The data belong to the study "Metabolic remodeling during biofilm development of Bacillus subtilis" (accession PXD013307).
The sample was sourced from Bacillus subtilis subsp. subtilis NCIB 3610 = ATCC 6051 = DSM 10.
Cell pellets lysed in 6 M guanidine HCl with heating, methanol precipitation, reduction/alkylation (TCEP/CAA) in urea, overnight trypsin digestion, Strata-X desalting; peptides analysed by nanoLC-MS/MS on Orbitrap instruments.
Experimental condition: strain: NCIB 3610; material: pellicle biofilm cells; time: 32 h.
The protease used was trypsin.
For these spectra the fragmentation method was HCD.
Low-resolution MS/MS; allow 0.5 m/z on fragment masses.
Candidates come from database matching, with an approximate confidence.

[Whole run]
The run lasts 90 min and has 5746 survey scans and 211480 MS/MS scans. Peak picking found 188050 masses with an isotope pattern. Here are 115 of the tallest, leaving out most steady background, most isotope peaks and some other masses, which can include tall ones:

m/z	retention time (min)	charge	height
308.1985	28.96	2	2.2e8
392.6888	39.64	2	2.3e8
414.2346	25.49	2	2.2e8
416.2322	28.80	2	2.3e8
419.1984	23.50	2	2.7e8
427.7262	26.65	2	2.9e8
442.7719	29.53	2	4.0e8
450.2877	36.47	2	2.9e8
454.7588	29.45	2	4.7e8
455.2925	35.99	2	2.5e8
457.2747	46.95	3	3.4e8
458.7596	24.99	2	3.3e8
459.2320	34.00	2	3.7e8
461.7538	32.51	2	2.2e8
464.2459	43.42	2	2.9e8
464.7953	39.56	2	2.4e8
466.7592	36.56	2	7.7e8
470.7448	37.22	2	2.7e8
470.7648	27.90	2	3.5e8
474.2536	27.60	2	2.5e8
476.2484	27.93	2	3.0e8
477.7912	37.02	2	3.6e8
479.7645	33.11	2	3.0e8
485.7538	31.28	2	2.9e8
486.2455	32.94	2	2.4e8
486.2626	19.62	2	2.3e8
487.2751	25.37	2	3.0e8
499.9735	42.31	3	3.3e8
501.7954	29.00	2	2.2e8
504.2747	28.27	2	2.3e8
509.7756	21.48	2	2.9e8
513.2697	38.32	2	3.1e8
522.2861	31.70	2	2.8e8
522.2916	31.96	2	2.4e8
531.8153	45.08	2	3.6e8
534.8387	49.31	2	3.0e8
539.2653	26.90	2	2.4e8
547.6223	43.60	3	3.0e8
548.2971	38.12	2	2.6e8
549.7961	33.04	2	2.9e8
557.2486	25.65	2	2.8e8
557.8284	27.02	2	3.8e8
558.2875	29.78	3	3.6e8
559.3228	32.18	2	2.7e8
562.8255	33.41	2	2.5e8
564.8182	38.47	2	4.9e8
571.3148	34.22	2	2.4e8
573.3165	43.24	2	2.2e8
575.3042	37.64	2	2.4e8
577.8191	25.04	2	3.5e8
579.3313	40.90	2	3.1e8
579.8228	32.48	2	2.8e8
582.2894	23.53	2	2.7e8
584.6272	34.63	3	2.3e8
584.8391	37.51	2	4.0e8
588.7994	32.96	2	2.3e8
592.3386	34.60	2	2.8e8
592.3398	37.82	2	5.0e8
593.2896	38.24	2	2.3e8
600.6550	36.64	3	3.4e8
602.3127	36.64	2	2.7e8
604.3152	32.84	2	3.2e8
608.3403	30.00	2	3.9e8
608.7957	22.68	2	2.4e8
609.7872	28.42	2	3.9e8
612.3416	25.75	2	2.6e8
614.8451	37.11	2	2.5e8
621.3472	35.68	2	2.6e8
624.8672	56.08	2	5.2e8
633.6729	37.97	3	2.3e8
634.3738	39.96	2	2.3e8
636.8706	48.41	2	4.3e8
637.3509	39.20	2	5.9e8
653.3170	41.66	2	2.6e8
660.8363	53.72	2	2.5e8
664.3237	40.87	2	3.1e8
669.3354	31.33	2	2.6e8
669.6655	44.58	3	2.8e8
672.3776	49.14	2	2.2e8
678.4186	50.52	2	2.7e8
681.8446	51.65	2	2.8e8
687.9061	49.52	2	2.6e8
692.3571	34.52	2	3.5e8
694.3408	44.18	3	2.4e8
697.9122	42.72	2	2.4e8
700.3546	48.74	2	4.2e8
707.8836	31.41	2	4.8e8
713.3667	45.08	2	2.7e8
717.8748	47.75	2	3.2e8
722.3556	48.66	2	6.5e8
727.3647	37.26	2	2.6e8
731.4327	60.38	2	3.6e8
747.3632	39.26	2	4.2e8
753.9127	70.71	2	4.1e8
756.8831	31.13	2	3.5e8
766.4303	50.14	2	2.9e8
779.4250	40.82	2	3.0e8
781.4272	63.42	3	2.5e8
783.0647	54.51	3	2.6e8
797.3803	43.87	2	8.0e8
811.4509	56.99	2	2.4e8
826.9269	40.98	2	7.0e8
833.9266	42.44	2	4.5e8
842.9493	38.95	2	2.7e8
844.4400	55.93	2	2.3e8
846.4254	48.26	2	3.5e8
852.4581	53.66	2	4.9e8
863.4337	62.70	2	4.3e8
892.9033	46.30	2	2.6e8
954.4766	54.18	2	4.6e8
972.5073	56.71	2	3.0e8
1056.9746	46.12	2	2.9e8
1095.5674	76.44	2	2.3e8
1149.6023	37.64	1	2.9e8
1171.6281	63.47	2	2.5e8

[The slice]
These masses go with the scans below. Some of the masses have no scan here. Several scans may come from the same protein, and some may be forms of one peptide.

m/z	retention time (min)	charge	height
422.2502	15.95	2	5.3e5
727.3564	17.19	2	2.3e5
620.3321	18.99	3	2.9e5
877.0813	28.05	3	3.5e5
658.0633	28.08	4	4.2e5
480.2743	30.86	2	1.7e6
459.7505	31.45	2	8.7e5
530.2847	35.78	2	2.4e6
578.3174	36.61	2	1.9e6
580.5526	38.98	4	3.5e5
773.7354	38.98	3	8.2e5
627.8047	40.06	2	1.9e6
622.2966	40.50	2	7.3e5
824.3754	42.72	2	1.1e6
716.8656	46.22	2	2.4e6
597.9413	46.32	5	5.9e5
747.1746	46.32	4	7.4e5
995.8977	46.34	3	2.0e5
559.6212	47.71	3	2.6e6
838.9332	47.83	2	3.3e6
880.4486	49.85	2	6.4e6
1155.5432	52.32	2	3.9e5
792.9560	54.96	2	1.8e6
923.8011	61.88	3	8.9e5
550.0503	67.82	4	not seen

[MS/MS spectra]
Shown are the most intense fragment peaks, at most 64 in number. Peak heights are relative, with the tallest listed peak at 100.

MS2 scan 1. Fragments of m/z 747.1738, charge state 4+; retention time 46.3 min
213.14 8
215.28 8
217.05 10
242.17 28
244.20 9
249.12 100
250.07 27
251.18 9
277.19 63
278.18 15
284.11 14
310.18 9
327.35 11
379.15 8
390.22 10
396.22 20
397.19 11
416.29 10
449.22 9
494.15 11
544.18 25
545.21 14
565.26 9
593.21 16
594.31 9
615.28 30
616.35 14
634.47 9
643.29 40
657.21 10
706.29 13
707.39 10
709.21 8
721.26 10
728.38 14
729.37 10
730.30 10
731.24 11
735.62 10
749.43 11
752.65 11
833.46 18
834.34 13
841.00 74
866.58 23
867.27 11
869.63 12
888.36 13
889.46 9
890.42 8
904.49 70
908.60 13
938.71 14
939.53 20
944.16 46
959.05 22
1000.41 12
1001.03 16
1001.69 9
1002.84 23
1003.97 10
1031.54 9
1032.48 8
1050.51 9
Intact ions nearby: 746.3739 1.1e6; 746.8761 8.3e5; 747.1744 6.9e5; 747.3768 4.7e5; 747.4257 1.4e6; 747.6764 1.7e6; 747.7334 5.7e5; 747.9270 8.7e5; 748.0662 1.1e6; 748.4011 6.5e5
Peptide matches:
  IYIVDQHLKPVPIGKPGELC(cam)IAGAGLAR - very high
From: Polyketide synthase PksN (pksN, O31782)
Identified fragments:
244.20,y5++
249.12,a2
277.19,b2
390.22,b3
416.29,y4
544.18,y6
615.28,y7
616.35,y7 M+1
643.29,y13++
728.38,y8
735.62,y15++
888.36,y9
889.46,y9 M+1
938.71,y19++
1001.69,y10
1002.84,y20++

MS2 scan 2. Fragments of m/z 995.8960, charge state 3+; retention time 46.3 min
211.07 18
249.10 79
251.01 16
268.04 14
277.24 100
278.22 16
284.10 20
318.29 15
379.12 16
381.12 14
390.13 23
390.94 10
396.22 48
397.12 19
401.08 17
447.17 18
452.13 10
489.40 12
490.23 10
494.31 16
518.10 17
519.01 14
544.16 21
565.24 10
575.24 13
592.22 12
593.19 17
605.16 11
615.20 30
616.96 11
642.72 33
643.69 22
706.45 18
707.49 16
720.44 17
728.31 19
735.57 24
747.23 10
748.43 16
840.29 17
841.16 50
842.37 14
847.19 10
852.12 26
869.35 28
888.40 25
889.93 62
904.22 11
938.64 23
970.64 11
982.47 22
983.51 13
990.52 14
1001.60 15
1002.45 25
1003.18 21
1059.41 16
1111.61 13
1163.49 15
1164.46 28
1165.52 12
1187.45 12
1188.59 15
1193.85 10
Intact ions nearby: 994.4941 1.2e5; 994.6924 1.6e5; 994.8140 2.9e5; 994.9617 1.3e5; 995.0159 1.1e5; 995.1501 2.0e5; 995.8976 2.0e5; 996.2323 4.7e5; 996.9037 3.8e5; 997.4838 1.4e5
Same neutral mass as scan 1, at another charge and at about the same time. Shared peaks include scan 1's y6, y7, y8, y9, y10, y15++, y19++ and y20++.
Peptide matches:
  IYIVDQHLKPVPIGKPGELC(cam)IAGAGLAR - very high
From: Polyketide synthase PksN (pksN, O31782)
Identified fragments:
249.10,a2
277.24,b2
390.13,b3
544.16,y6
615.20,y7
642.72,y13++
728.31,y8
735.57,y15++
840.29,y17++
869.35,b7
888.40,y9
889.93,y18++
938.64,y19++
982.47,b8
983.51,b8 M+1
1001.60,y10
1002.45,y20++
1187.45,y12

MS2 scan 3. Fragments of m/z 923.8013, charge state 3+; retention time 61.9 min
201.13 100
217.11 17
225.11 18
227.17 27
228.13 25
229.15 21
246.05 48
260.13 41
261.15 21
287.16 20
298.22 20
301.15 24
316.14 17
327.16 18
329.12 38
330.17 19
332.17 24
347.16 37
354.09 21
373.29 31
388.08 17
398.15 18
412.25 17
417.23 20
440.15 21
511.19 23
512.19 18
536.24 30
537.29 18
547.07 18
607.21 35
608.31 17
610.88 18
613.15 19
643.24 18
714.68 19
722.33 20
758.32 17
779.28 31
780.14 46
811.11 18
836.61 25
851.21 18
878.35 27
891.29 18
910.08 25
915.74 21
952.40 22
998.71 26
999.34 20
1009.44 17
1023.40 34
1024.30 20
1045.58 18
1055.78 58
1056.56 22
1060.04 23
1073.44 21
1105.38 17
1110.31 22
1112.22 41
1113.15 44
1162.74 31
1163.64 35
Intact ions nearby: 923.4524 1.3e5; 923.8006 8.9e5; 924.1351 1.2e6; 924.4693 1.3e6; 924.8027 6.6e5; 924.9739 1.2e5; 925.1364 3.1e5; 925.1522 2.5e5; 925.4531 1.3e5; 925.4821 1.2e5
Peptide matches:
  SIMNTLNFLESHYPVTAEDAYLLK - very high
From: Polyketide synthase PksN (pksN, O31782)
Identified fragments:
201.13,b2
260.13,y2
332.17,b3
373.29,y3
536.24,y4
547.07,b5
607.21,y5
608.31,y5 M+1
643.24,b6-NH3
722.33,y6
998.71,y17++
1023.40,y9
1024.30,y9 M+1
1055.78,y18++
1112.22,y19++
1162.74,y20++
1163.64,b10

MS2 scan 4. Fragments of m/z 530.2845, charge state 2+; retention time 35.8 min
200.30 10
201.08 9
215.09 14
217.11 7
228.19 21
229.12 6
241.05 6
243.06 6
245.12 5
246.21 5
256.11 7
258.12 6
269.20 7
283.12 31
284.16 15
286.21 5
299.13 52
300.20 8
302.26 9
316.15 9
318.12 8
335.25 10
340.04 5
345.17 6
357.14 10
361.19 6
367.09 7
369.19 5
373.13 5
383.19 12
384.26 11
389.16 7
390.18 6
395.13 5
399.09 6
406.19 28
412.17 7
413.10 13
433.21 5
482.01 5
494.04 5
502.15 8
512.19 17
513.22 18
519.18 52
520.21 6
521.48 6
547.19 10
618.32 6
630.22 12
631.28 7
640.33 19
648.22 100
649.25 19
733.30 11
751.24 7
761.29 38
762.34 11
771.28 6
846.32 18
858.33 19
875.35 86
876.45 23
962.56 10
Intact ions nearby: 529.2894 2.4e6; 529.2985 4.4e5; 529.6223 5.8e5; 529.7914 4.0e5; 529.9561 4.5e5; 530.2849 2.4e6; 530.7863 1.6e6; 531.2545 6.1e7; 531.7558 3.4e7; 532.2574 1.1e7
Peptide matches:
  AINIELAC(cam)R - very high
From: Polyketide synthase PksN (pksN, O31782)
Identified fragments:
299.13,b3
318.12,y2-NH3
389.16,y3-NH3
395.13,b4-NH3
406.19,y3
412.17,b4
502.15,y4-NH3
513.22,a5
519.18,y4
520.21,y4 M+1
630.22,y5-H2O
648.22,y5
649.25,y5 M+1
761.29,y6
762.34,y6 M+1
858.33,y7-NH3
875.35,y7
876.45,y7 M+1

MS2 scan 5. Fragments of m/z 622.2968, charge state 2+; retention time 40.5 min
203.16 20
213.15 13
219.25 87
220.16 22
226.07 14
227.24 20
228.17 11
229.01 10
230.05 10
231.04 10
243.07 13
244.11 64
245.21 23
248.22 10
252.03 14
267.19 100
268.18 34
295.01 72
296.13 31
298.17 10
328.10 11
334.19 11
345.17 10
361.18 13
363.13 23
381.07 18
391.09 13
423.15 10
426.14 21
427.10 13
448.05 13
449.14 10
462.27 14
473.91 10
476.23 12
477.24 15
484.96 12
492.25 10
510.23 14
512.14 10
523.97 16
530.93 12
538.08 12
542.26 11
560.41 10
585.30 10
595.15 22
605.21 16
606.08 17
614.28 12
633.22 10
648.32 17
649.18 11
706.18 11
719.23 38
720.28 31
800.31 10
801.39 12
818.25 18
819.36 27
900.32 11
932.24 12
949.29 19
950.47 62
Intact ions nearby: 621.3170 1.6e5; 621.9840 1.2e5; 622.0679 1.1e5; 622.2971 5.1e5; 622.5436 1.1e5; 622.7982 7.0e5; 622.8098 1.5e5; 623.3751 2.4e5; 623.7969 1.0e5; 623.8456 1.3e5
Peptide matches:
  YMMVAGEAFPK - very high
From: Polyketide synthase PksN (pksN, O31782)
Identified fragments:
226.07,y2-H2O
244.11,y2
267.19,a2
295.01,b2
391.09,y3
426.14,b3
462.27,y4
648.32,y6
719.23,y7
818.25,y8
949.29,y9

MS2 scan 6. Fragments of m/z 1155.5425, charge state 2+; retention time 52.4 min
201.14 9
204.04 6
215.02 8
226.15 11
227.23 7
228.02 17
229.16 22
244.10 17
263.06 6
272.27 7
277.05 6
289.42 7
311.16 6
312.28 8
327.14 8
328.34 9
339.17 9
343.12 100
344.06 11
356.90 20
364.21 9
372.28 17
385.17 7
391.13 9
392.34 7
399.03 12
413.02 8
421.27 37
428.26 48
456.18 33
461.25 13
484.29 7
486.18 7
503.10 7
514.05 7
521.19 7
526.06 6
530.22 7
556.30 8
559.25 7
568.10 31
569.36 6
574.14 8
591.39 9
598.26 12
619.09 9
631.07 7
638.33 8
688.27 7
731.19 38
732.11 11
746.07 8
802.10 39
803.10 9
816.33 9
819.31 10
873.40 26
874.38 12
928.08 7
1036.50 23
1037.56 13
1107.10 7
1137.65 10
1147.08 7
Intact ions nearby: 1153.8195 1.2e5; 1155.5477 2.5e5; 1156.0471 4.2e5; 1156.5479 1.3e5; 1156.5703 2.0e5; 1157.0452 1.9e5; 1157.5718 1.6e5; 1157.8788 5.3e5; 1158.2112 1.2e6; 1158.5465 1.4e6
Peptide matches:
  VENIYGPTEASIYAAYFGC(cam)GK - very high
From: Polyketide synthase PksN (pksN, O31782)
Identified fragments:
201.14,a2
204.04,y2
229.16,b2
343.12,b3
364.21,y3
421.27,y4
428.26,a4
456.18,b4
568.10,y5
591.39,a5
619.09,b5 or y11++
731.19,y6
732.11,y6 M+1
802.10,y7
803.10,y7 M+1
873.40,y8
928.08,y17++
1036.50,y9
1037.56,y9 M+1

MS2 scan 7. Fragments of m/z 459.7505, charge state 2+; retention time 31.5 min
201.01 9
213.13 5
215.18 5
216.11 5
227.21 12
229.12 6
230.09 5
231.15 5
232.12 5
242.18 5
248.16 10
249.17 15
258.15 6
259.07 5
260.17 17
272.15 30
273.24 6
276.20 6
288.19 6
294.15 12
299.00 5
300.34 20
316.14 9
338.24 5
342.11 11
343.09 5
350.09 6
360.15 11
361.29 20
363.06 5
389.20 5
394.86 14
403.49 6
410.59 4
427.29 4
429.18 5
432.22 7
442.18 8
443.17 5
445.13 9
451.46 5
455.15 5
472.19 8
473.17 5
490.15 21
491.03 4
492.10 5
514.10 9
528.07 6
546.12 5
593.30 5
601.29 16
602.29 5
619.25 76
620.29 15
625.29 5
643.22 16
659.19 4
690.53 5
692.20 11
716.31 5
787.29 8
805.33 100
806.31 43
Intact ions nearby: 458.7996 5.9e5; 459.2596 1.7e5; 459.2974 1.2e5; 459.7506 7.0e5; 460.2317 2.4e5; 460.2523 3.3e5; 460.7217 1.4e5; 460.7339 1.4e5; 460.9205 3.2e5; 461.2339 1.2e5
Peptide matches:
  IWEETLK - very high
From: Polyketide synthase PksN (pksN, O31782)
Identified fragments:
242.18,y2-H2O
260.17,y2
272.15,a2
300.34,b2
361.29,y3
429.18,b3
472.19,y4-H2O
490.15,y4
491.03,y4 M+1
601.29,y5-H2O
619.25,y5
620.29,y5 M+1
659.19,b5
787.29,y6-H2O
805.33,y6
806.31,y6 M+1

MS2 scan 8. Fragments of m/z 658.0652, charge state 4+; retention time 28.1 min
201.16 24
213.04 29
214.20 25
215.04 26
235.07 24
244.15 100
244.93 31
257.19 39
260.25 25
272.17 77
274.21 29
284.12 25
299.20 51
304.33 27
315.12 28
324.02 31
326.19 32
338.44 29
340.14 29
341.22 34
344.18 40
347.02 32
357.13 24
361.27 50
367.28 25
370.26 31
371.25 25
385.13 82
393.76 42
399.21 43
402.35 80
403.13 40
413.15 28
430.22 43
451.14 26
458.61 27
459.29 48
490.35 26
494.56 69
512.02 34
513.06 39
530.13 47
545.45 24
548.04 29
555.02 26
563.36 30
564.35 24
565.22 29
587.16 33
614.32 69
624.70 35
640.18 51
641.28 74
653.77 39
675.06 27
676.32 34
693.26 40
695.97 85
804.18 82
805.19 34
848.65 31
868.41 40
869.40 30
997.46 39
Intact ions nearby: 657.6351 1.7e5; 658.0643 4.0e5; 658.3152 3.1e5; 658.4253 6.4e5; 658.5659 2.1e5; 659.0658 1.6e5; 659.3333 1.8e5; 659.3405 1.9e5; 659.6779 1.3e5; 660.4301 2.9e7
Peptide matches:
  QLEGHQQLAAYYTEESGHASANPK - very high
From: Polyketide synthase PksN (pksN, O31782)
Identified fragments:
215.04,y4++ or b4++
244.15,y2
340.14,y3-H2O
565.22,b5
587.16,y6
614.32,y12++
653.77,p-H2O++++
693.26,b6
695.97,y13++
848.65,y16++
868.41,y9
997.46,y10

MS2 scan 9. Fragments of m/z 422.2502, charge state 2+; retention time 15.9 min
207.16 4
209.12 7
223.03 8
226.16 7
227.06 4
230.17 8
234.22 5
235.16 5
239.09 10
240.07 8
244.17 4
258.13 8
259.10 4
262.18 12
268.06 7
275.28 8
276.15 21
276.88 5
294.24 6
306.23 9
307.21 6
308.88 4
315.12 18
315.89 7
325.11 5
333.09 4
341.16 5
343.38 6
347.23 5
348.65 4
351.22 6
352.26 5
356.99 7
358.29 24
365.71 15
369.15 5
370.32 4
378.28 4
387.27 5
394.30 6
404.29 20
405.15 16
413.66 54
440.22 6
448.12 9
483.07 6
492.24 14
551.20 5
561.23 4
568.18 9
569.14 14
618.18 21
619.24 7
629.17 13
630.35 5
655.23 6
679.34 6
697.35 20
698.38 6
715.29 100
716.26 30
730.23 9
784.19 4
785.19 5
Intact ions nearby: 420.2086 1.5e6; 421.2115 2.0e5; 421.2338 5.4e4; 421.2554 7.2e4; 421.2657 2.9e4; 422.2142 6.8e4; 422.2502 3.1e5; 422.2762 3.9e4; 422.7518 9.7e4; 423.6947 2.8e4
Peptide matches:
  KPGLTAEK - very high
From: Polyketide synthase PksN (pksN, O31782)
Identified fragments:
209.12,b2-NH3
226.16,b2
258.13,y2-H2O
276.15,y2
347.23,y3
358.29,y7++
378.28,b4-H2O
448.12,y4
551.20,b6-NH3
561.23,y5
568.18,b6
618.18,y6
619.24,y6 M+1
679.34,b7-H2O
697.35,b7
715.29,y7
716.26,y7 M+1

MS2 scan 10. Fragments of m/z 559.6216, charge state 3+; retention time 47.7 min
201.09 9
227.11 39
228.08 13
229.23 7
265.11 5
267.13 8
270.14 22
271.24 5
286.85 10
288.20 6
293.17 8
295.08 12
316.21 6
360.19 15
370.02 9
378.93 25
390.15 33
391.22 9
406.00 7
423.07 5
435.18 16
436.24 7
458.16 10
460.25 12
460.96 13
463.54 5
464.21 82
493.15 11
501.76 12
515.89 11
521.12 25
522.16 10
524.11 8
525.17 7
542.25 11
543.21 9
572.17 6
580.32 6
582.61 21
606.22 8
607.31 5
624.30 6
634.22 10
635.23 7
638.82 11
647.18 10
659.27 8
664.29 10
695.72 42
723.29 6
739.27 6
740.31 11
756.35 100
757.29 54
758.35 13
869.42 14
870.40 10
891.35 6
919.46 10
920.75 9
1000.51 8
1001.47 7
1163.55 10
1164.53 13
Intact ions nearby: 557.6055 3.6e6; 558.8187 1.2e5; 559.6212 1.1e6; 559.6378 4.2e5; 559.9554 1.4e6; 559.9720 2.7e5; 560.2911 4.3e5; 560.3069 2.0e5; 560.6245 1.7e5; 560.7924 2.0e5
Peptide matches:
  SSLPEYMIPSHFIR - very high
From: Polyketide synthase PksN (pksN, O31782)
Identified fragments:
270.14,y2-H2O or b3-H2O
286.85,y4++
378.93,y6++
435.18,y3
464.21,y11+++
501.76,y12+++
572.17,y4
582.61,y9++
647.18,y10++
695.72,y11++ or b12++
739.27,y6-NH3
756.35,y6
757.29,y6 M+1
869.42,y7
870.40,y7 M+1
1000.51,y8
1163.55,y9

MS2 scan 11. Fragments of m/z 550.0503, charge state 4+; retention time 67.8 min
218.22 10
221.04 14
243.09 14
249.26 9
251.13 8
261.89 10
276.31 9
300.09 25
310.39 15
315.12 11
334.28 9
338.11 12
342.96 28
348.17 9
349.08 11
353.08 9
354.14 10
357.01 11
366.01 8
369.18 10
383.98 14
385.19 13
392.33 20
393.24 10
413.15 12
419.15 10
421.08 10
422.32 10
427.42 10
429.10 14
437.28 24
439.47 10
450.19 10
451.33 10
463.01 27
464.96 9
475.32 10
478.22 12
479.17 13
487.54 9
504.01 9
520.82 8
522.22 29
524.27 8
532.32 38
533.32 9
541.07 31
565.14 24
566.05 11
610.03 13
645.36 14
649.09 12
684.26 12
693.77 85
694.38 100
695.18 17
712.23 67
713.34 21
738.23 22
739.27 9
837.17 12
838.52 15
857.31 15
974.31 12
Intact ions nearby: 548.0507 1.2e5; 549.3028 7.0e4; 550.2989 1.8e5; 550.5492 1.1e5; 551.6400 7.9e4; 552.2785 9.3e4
Peptide matches:
  VTHINFVPAMLHVFLEMAK - very high
From: Polyketide synthase PksN (pksN, O31782)
Identified fragments:
218.22,y2
338.11,b3
349.08,y3
478.22,y4
565.14,b5
566.05,b5 M+1
610.03,y10++
645.36,y11++
693.77,y12++
712.23,b6
713.34,b6 M+1
738.23,y6
739.27,y6 M+1
837.17,y7
974.31,y8

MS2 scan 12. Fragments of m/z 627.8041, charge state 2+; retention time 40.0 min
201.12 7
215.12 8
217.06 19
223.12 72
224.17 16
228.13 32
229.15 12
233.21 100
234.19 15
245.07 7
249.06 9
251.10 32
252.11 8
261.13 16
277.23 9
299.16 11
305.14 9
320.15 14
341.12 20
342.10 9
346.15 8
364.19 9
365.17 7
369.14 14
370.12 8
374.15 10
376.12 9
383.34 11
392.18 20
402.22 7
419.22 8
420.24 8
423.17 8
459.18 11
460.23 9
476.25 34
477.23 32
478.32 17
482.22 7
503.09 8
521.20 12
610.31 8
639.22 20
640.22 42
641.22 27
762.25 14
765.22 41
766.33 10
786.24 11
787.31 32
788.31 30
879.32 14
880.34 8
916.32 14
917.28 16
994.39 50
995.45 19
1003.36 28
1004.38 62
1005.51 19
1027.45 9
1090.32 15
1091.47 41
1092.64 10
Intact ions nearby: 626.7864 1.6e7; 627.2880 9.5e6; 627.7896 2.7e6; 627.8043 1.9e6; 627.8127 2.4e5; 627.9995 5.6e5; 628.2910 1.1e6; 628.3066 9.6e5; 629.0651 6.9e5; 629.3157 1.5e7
Peptide matches:
  FIDNPFESGTK - very high
From: Polyketide synthase PksN (pksN, O31782)
Identified fragments:
233.21,a2
261.13,b2
305.14,y3
374.15,y4-H2O or y7-H2O++
376.12,b3
383.34,y7++
392.18,y4
503.09,y5-H2O
521.20,y5
765.22,y7
766.33,y7 M+1
879.32,y8
880.34,y8 M+1
994.39,y9
995.45,y9 M+1
1091.47,b10-NH3
1092.64,b10-NH3 M+1

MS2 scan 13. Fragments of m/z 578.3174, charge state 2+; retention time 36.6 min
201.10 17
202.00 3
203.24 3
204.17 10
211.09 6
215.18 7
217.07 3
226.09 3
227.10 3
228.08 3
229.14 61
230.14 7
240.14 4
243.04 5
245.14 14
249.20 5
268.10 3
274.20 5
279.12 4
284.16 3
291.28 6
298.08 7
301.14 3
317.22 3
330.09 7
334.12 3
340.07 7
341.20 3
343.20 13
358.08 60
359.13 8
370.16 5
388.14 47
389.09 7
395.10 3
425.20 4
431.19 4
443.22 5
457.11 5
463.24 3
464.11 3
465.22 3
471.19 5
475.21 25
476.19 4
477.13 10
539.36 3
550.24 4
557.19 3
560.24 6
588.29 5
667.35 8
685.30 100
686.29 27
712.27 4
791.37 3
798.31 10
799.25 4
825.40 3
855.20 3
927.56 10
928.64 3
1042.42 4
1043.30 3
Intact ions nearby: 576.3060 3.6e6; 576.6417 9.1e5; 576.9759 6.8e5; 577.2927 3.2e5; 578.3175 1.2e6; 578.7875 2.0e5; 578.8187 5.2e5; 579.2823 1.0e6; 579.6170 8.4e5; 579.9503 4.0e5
Peptide matches:
  LDELPLSPSGK - very high
From: Polyketide synthase PksN (pksN, O31782)
Identified fragments:
201.10,a2
204.17,y2
211.09,b2-H2O
229.14,b2
274.20,y3-NH3
291.28,y3
330.09,a3
340.07,b3-H2O
343.20,y7++
358.08,b3
359.13,b3 M+1
370.16,y4-H2O
388.14,y4
389.09,y4 M+1
443.22,a4
457.11,y5-H2O
471.19,b4
475.21,y5
476.19,y5 M+1
550.24,b5-H2O
588.29,y6
667.35,y7-H2O
685.30,y7
686.29,y7 M+1
798.31,y8
799.25,y8 M+1
927.56,y9
928.64,y9 M+1
1042.42,y10
1043.30,y10 M+1

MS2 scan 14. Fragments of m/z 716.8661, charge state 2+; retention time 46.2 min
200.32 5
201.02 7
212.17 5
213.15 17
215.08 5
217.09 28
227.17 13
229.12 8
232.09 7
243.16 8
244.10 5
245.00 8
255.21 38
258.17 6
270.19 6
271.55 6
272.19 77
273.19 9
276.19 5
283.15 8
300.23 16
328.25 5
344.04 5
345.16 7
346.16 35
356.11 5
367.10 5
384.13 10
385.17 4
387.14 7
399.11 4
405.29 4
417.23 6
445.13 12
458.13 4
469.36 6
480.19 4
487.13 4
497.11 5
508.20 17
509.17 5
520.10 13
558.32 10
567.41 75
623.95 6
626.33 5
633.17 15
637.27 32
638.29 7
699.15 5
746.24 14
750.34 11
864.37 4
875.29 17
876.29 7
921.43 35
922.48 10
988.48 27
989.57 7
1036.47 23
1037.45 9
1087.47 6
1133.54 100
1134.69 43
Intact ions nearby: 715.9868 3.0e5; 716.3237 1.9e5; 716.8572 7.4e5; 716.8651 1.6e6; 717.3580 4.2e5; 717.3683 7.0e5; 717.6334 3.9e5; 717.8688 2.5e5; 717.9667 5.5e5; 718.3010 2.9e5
Peptide matches:
  WLPDGNIEYLGR - very high
From: Polyketide synthase PksN (pksN, O31782) (or a close relative)
Identified fragments:
215.08,y2-NH3
232.09,y2
272.19,a2
283.15,b2-NH3
300.23,b2
328.25,y3-NH3
345.16,y3
508.20,y4
509.17,y4 M+1
558.32,y10-H2O++
567.41,y10++
623.95,y11++
637.27,y5
638.29,y5 M+1
750.34,y6
864.37,y7
921.43,y8
922.48,y8 M+1
1036.47,y9
1037.45,y9 M+1
1133.54,y10
1134.69,y10 M+1

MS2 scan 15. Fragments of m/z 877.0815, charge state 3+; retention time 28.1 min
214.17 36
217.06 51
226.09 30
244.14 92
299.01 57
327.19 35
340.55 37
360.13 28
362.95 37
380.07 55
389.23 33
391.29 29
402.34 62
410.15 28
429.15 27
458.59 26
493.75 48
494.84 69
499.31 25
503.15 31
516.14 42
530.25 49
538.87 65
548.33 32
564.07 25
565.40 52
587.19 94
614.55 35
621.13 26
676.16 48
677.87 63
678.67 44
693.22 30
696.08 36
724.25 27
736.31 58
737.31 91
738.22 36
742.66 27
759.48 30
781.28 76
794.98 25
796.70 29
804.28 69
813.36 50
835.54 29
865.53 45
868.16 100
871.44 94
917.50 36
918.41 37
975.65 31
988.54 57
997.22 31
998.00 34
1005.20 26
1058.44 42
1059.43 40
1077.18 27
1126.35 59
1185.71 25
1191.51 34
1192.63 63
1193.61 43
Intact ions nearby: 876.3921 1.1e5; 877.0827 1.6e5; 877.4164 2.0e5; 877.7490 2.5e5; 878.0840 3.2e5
The same neutral mass as scan 8, in a different charge state and at about the same time. Shared peaks include scan 8's b6, y2, y6, y9, y10, y12++ and y13++.
Peptide matches:
  QLEGHQQLAAYYTEESGHASANPK - very high
From: Polyketide synthase PksN (pksN, O31782)
Identified fragments:
214.17,a2
226.09,y2-H2O
244.14,y2
391.29,y8++
410.15,b4-H2O or y12+++
429.15,y4
499.31,y10++
503.15,b9++
516.14,y5
538.87,b10++
564.07,y11++
587.19,y6
614.55,y12++
693.22,b6
696.08,y13++
724.25,y7
781.28,y8
796.70,y22+++
813.36,y15++
868.16,y9
997.22,y10
1005.20,b9
1126.35,y11

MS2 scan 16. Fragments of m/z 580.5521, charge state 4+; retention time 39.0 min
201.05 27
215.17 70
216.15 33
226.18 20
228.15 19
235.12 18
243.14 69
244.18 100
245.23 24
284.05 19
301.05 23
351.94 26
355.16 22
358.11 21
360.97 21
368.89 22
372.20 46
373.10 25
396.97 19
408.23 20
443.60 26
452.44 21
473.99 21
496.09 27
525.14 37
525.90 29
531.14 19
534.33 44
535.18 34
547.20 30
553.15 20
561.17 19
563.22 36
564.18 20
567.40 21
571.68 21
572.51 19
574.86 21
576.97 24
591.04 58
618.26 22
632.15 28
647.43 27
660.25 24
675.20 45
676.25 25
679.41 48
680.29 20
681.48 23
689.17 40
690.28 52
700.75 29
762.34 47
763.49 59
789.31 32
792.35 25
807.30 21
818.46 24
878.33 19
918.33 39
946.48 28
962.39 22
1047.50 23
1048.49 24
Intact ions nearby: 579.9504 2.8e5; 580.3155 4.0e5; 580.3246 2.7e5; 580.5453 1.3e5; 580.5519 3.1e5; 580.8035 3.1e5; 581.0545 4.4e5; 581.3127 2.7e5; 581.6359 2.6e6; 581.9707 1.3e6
Peptide matches:
  EVKPEHLAYIIYTSGSTGEPK - very high
From: Polyketide synthase PksN (pksN, O31782)
Identified fragments:
201.05,a2
226.18,y2-H2O
244.18,y2
355.16,y3-H2O
360.97,b6++
531.14,y5
534.33,b9++
591.04,b10++
618.26,y6
647.43,b11++
675.20,y7
676.25,y7 M+1
762.34,y8

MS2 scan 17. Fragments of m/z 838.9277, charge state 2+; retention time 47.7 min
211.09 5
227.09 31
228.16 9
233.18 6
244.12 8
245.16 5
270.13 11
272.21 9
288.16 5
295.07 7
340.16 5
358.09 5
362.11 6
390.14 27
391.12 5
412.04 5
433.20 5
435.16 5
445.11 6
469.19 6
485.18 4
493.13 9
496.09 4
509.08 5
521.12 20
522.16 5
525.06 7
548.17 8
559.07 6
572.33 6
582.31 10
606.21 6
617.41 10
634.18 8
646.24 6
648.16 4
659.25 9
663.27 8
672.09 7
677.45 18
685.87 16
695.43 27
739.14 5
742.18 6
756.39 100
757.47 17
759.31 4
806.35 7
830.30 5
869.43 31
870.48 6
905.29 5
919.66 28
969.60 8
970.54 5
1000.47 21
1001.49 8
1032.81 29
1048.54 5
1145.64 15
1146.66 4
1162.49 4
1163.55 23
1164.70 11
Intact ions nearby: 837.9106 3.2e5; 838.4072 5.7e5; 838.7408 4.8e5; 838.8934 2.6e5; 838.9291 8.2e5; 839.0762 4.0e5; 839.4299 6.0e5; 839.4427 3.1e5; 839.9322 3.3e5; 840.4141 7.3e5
Same neutral mass as scan 10, at another charge and at about the same time. Recurring here: scan 10's y4, y6, y7, y8, y9 and y9++.
Peptide matches:
  SSLPEYMIPSHFIR - very high
From: Polyketide synthase PksN (pksN, O31782)
Identified fragments:
270.13,b3-H2O or y2-H2O
496.09,b5-H2O
572.33,y4
582.31,y9++
659.25,b6-H2O or y5
677.45,b6
695.43,y11++ or b12++
756.39,y6
757.47,y6 M+1
869.43,y7
870.48,y7 M+1
1000.47,y8
1001.49,y8 M+1
1145.64,y9-H2O
1146.66,y9-H2O M+1
1163.55,y9
1164.70,y9 M+1

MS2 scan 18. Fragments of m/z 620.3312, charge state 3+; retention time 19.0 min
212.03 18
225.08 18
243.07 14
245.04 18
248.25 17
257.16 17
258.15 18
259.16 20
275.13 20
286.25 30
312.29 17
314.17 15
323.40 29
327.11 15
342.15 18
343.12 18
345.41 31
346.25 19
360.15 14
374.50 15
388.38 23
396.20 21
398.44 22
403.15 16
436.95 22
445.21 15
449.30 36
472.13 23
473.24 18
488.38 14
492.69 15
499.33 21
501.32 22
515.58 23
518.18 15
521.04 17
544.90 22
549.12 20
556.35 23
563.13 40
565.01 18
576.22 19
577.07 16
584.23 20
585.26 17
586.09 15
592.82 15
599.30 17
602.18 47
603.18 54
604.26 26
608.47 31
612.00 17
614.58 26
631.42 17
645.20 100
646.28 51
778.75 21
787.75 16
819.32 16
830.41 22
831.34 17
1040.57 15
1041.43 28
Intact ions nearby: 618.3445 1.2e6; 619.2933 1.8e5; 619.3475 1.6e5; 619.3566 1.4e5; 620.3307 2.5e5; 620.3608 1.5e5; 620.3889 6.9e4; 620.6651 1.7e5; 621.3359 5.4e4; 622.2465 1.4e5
Peptide matches:
  GDIASHHTPIGKPVSNTK - very high
From: Polyketide synthase PksN (pksN, O31782)
Identified fragments:
248.25,y2
258.15,a3
286.25,b3
323.40,y6++
449.30,y4
515.58,b10++
521.04,y10++
563.13,y16+++ or b6-H2O
614.58,p-H2O+++
645.20,y6
646.28,y6 M+1
787.75,y15++
819.32,b8
830.41,y8
1040.57,y10

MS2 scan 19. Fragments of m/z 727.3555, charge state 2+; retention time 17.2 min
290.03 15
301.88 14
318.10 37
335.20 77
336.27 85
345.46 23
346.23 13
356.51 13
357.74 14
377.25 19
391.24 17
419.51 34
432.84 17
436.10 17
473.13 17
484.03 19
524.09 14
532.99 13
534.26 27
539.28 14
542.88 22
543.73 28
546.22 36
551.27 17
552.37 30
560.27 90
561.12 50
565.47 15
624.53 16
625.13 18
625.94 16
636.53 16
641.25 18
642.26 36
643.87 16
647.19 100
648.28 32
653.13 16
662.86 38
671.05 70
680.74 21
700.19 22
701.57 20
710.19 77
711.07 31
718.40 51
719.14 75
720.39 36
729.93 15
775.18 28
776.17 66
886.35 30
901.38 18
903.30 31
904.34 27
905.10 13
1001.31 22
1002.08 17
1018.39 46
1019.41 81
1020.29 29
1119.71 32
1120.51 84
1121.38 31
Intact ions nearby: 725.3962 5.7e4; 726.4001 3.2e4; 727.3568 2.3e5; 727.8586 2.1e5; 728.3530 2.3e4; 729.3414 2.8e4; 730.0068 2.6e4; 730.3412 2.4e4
Peptide matches:
  NGYTDQQSSGLKR - very high
From: Polyketide synthase PksN (pksN, O31782)
Identified fragments:
318.10,b3-NH3
335.20,b3
436.10,b4
473.13,y4
532.99,b5-H2O
551.27,b5 or y10-H2O++
560.27,y5
647.19,y6
648.28,y6 M+1
718.40,p-H2O++
775.18,y7
886.35,y8-NH3
903.30,y8
1001.31,y9-NH3
1018.39,y9
1119.71,y10

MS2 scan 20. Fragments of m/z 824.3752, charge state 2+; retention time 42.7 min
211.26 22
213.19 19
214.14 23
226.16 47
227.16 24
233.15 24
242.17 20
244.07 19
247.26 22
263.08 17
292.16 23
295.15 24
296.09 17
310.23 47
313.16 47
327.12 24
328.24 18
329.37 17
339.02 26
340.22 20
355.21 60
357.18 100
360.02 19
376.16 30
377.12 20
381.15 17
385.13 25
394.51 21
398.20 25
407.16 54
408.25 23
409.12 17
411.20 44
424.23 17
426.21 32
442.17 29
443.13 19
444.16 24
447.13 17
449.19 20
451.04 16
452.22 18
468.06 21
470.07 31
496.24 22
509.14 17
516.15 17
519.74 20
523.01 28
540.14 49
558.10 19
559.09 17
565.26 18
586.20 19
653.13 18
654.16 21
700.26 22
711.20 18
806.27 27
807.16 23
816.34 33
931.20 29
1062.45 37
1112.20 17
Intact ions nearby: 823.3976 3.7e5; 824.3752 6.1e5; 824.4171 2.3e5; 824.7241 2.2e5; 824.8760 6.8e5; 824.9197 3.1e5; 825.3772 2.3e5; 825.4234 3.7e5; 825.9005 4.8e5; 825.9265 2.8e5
Peptide matches:
  SPQLC(cam)MDYIETYK - very high
From: Polyketide synthase PksN (pksN, O31782)
Identified fragments:
292.16,y2-H2O
295.15,b3-H2O
310.23,y2
313.16,b3
398.20,a4
411.20,y3
426.21,b4
540.14,y4
586.20,b5
700.26,b6-NH3
816.34,y6
1062.45,y8

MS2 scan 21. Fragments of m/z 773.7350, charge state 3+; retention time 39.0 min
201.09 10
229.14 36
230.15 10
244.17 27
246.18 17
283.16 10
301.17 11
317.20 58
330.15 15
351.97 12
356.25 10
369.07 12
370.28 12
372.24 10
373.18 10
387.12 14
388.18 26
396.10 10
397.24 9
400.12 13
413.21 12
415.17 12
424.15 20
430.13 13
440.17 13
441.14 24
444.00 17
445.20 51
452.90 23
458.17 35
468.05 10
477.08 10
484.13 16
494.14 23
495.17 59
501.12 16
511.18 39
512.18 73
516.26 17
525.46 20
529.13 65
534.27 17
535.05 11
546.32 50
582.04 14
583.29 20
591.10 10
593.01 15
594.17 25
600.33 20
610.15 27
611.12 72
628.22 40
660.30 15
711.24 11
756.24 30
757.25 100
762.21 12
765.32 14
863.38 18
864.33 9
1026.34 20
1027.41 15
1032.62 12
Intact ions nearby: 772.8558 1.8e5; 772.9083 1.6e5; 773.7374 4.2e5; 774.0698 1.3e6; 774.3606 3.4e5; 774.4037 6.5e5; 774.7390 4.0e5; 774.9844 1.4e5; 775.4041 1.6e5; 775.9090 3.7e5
The same neutral mass as scan 16, at another charge and at about the same time. Shared peaks include that scan's b9++, b10++, y2 and y8.
Peptide matches:
  EVKPEHLAYIIYTSGSTGEPK - very high
From: Polyketide synthase PksN (pksN, O31782)
Identified fragments:
201.09,a2
229.14,b2
244.17,y2
373.18,y3
413.21,y4-NH3
430.13,y4
452.90,b8++
534.27,b9++
583.29,b5
591.10,b10++
600.33,y6-H2O
762.21,y8
863.38,y9
864.33,y9 M+1
1026.34,y10
1027.41,y10 M+1

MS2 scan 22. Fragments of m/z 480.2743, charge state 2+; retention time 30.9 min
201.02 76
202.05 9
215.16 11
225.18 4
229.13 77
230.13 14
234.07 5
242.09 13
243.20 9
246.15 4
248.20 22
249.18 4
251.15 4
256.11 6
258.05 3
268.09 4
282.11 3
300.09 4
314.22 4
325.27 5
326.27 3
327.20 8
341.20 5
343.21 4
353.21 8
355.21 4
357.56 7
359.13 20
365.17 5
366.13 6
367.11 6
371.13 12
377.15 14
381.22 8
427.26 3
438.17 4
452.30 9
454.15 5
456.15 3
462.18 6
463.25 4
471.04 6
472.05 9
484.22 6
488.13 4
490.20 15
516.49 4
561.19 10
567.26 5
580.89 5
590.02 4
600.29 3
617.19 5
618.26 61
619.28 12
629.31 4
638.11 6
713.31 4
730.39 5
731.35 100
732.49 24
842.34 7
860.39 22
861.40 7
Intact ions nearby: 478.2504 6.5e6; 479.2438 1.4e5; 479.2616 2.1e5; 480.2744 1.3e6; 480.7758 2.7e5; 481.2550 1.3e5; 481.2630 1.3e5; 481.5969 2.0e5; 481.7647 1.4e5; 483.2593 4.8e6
Peptide matches:
  VELGAIETK - very high
From: Polyketide synthase PksN (pksN, O31782)
Identified fragments:
201.02,a2
229.13,b2
248.20,y2
314.22,a3
359.13,y3-H2O
371.13,a4
377.15,y3
381.22,b4-H2O
490.20,y4
561.19,y5
600.29,y6-H2O
618.26,y6
619.28,y6 M+1
713.31,y7-H2O
731.35,y7
732.49,y7 M+1
842.34,y8-H2O
860.39,y8
861.40,y8 M+1

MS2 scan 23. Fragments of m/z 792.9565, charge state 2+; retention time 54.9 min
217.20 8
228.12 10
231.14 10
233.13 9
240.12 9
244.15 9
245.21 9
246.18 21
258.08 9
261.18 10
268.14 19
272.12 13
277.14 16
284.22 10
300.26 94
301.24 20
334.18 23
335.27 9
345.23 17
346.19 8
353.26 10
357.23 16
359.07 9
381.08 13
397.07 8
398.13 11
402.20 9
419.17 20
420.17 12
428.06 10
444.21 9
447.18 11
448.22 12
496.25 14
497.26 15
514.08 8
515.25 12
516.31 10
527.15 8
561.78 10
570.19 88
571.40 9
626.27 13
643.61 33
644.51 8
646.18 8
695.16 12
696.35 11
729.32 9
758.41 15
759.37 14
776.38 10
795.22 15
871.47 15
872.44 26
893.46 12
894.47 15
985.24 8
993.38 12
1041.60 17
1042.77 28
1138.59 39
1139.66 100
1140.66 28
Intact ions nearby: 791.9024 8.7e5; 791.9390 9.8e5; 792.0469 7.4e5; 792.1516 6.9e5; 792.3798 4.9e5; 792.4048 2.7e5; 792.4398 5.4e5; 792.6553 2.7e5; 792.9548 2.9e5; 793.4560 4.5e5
Peptide matches:
  LGEFPGILDQAVVVK - very high
From: Polyketide synthase PksN (pksN, O31782)
Identified fragments:
228.12,y2-H2O
246.18,y2
272.12,a3
300.26,b3
345.23,y3
419.17,a4
444.21,y4
447.18,b4
515.25,y5
570.19,y11++
643.61,y12++
758.41,y7
871.47,y8
1041.60,y10
1138.59,y11

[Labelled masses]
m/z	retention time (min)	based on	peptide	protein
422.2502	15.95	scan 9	KPGLTAEK	pksN
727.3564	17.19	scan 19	NGYTDQQSSGLKR	pksN
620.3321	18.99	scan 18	GDIASHHTPIGKPVSNTK	pksN
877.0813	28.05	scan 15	QLEGHQQLAAYYTEESGHASANPK	pksN
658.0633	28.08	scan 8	QLEGHQQLAAYYTEESGHASANPK	pksN
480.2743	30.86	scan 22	VELGAIETK	pksN
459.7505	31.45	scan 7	IWEETLK	pksN
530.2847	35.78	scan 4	AINIELAC(cam)R	pksN
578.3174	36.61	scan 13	LDELPLSPSGK	pksN
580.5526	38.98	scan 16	EVKPEHLAYIIYTSGSTGEPK	pksN
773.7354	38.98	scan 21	EVKPEHLAYIIYTSGSTGEPK	pksN
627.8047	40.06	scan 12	FIDNPFESGTK	pksN
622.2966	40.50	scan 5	YMMVAGEAFPK	pksN
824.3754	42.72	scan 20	SPQLC(cam)MDYIETYK	pksN
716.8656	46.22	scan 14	WLPDGNIEYLGR	pksN (or a close relative)
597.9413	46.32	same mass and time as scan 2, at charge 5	IYIVDQHLKPVPIGKPGELC(cam)IAGAGLAR	pksN
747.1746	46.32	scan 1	IYIVDQHLKPVPIGKPGELC(cam)IAGAGLAR	pksN
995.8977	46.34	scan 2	IYIVDQHLKPVPIGKPGELC(cam)IAGAGLAR	pksN
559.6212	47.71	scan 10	SSLPEYMIPSHFIR	pksN
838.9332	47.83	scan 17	SSLPEYMIPSHFIR	pksN
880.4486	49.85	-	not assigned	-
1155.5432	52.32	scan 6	VENIYGPTEASIYAAYFGC(cam)GK	pksN
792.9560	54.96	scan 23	LGEFPGILDQAVVVK	pksN
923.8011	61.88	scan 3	SIMNTLNFLESHYPVTAEDAYLLK	pksN
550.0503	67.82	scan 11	VTHINFVPAMLHVFLEMAK	pksN

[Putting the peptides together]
- Scans 1, 2, 3, 4, 5, 6, 7, 8, 9, 10, 11, 12, 13, 14, 15, 16, 17, 18, 19, 20, 21, 22 and 23: 19 peptides of Polyketide synthase PksN (pksN, O31782). These scans cover residues 587-629, 637-660, 692-723, 736-746, 761-827, 832-850, 860-871, 883-930, 938-962 and 995-1001 of its 5488 residues. 1 of the peptides could also come from a close relative.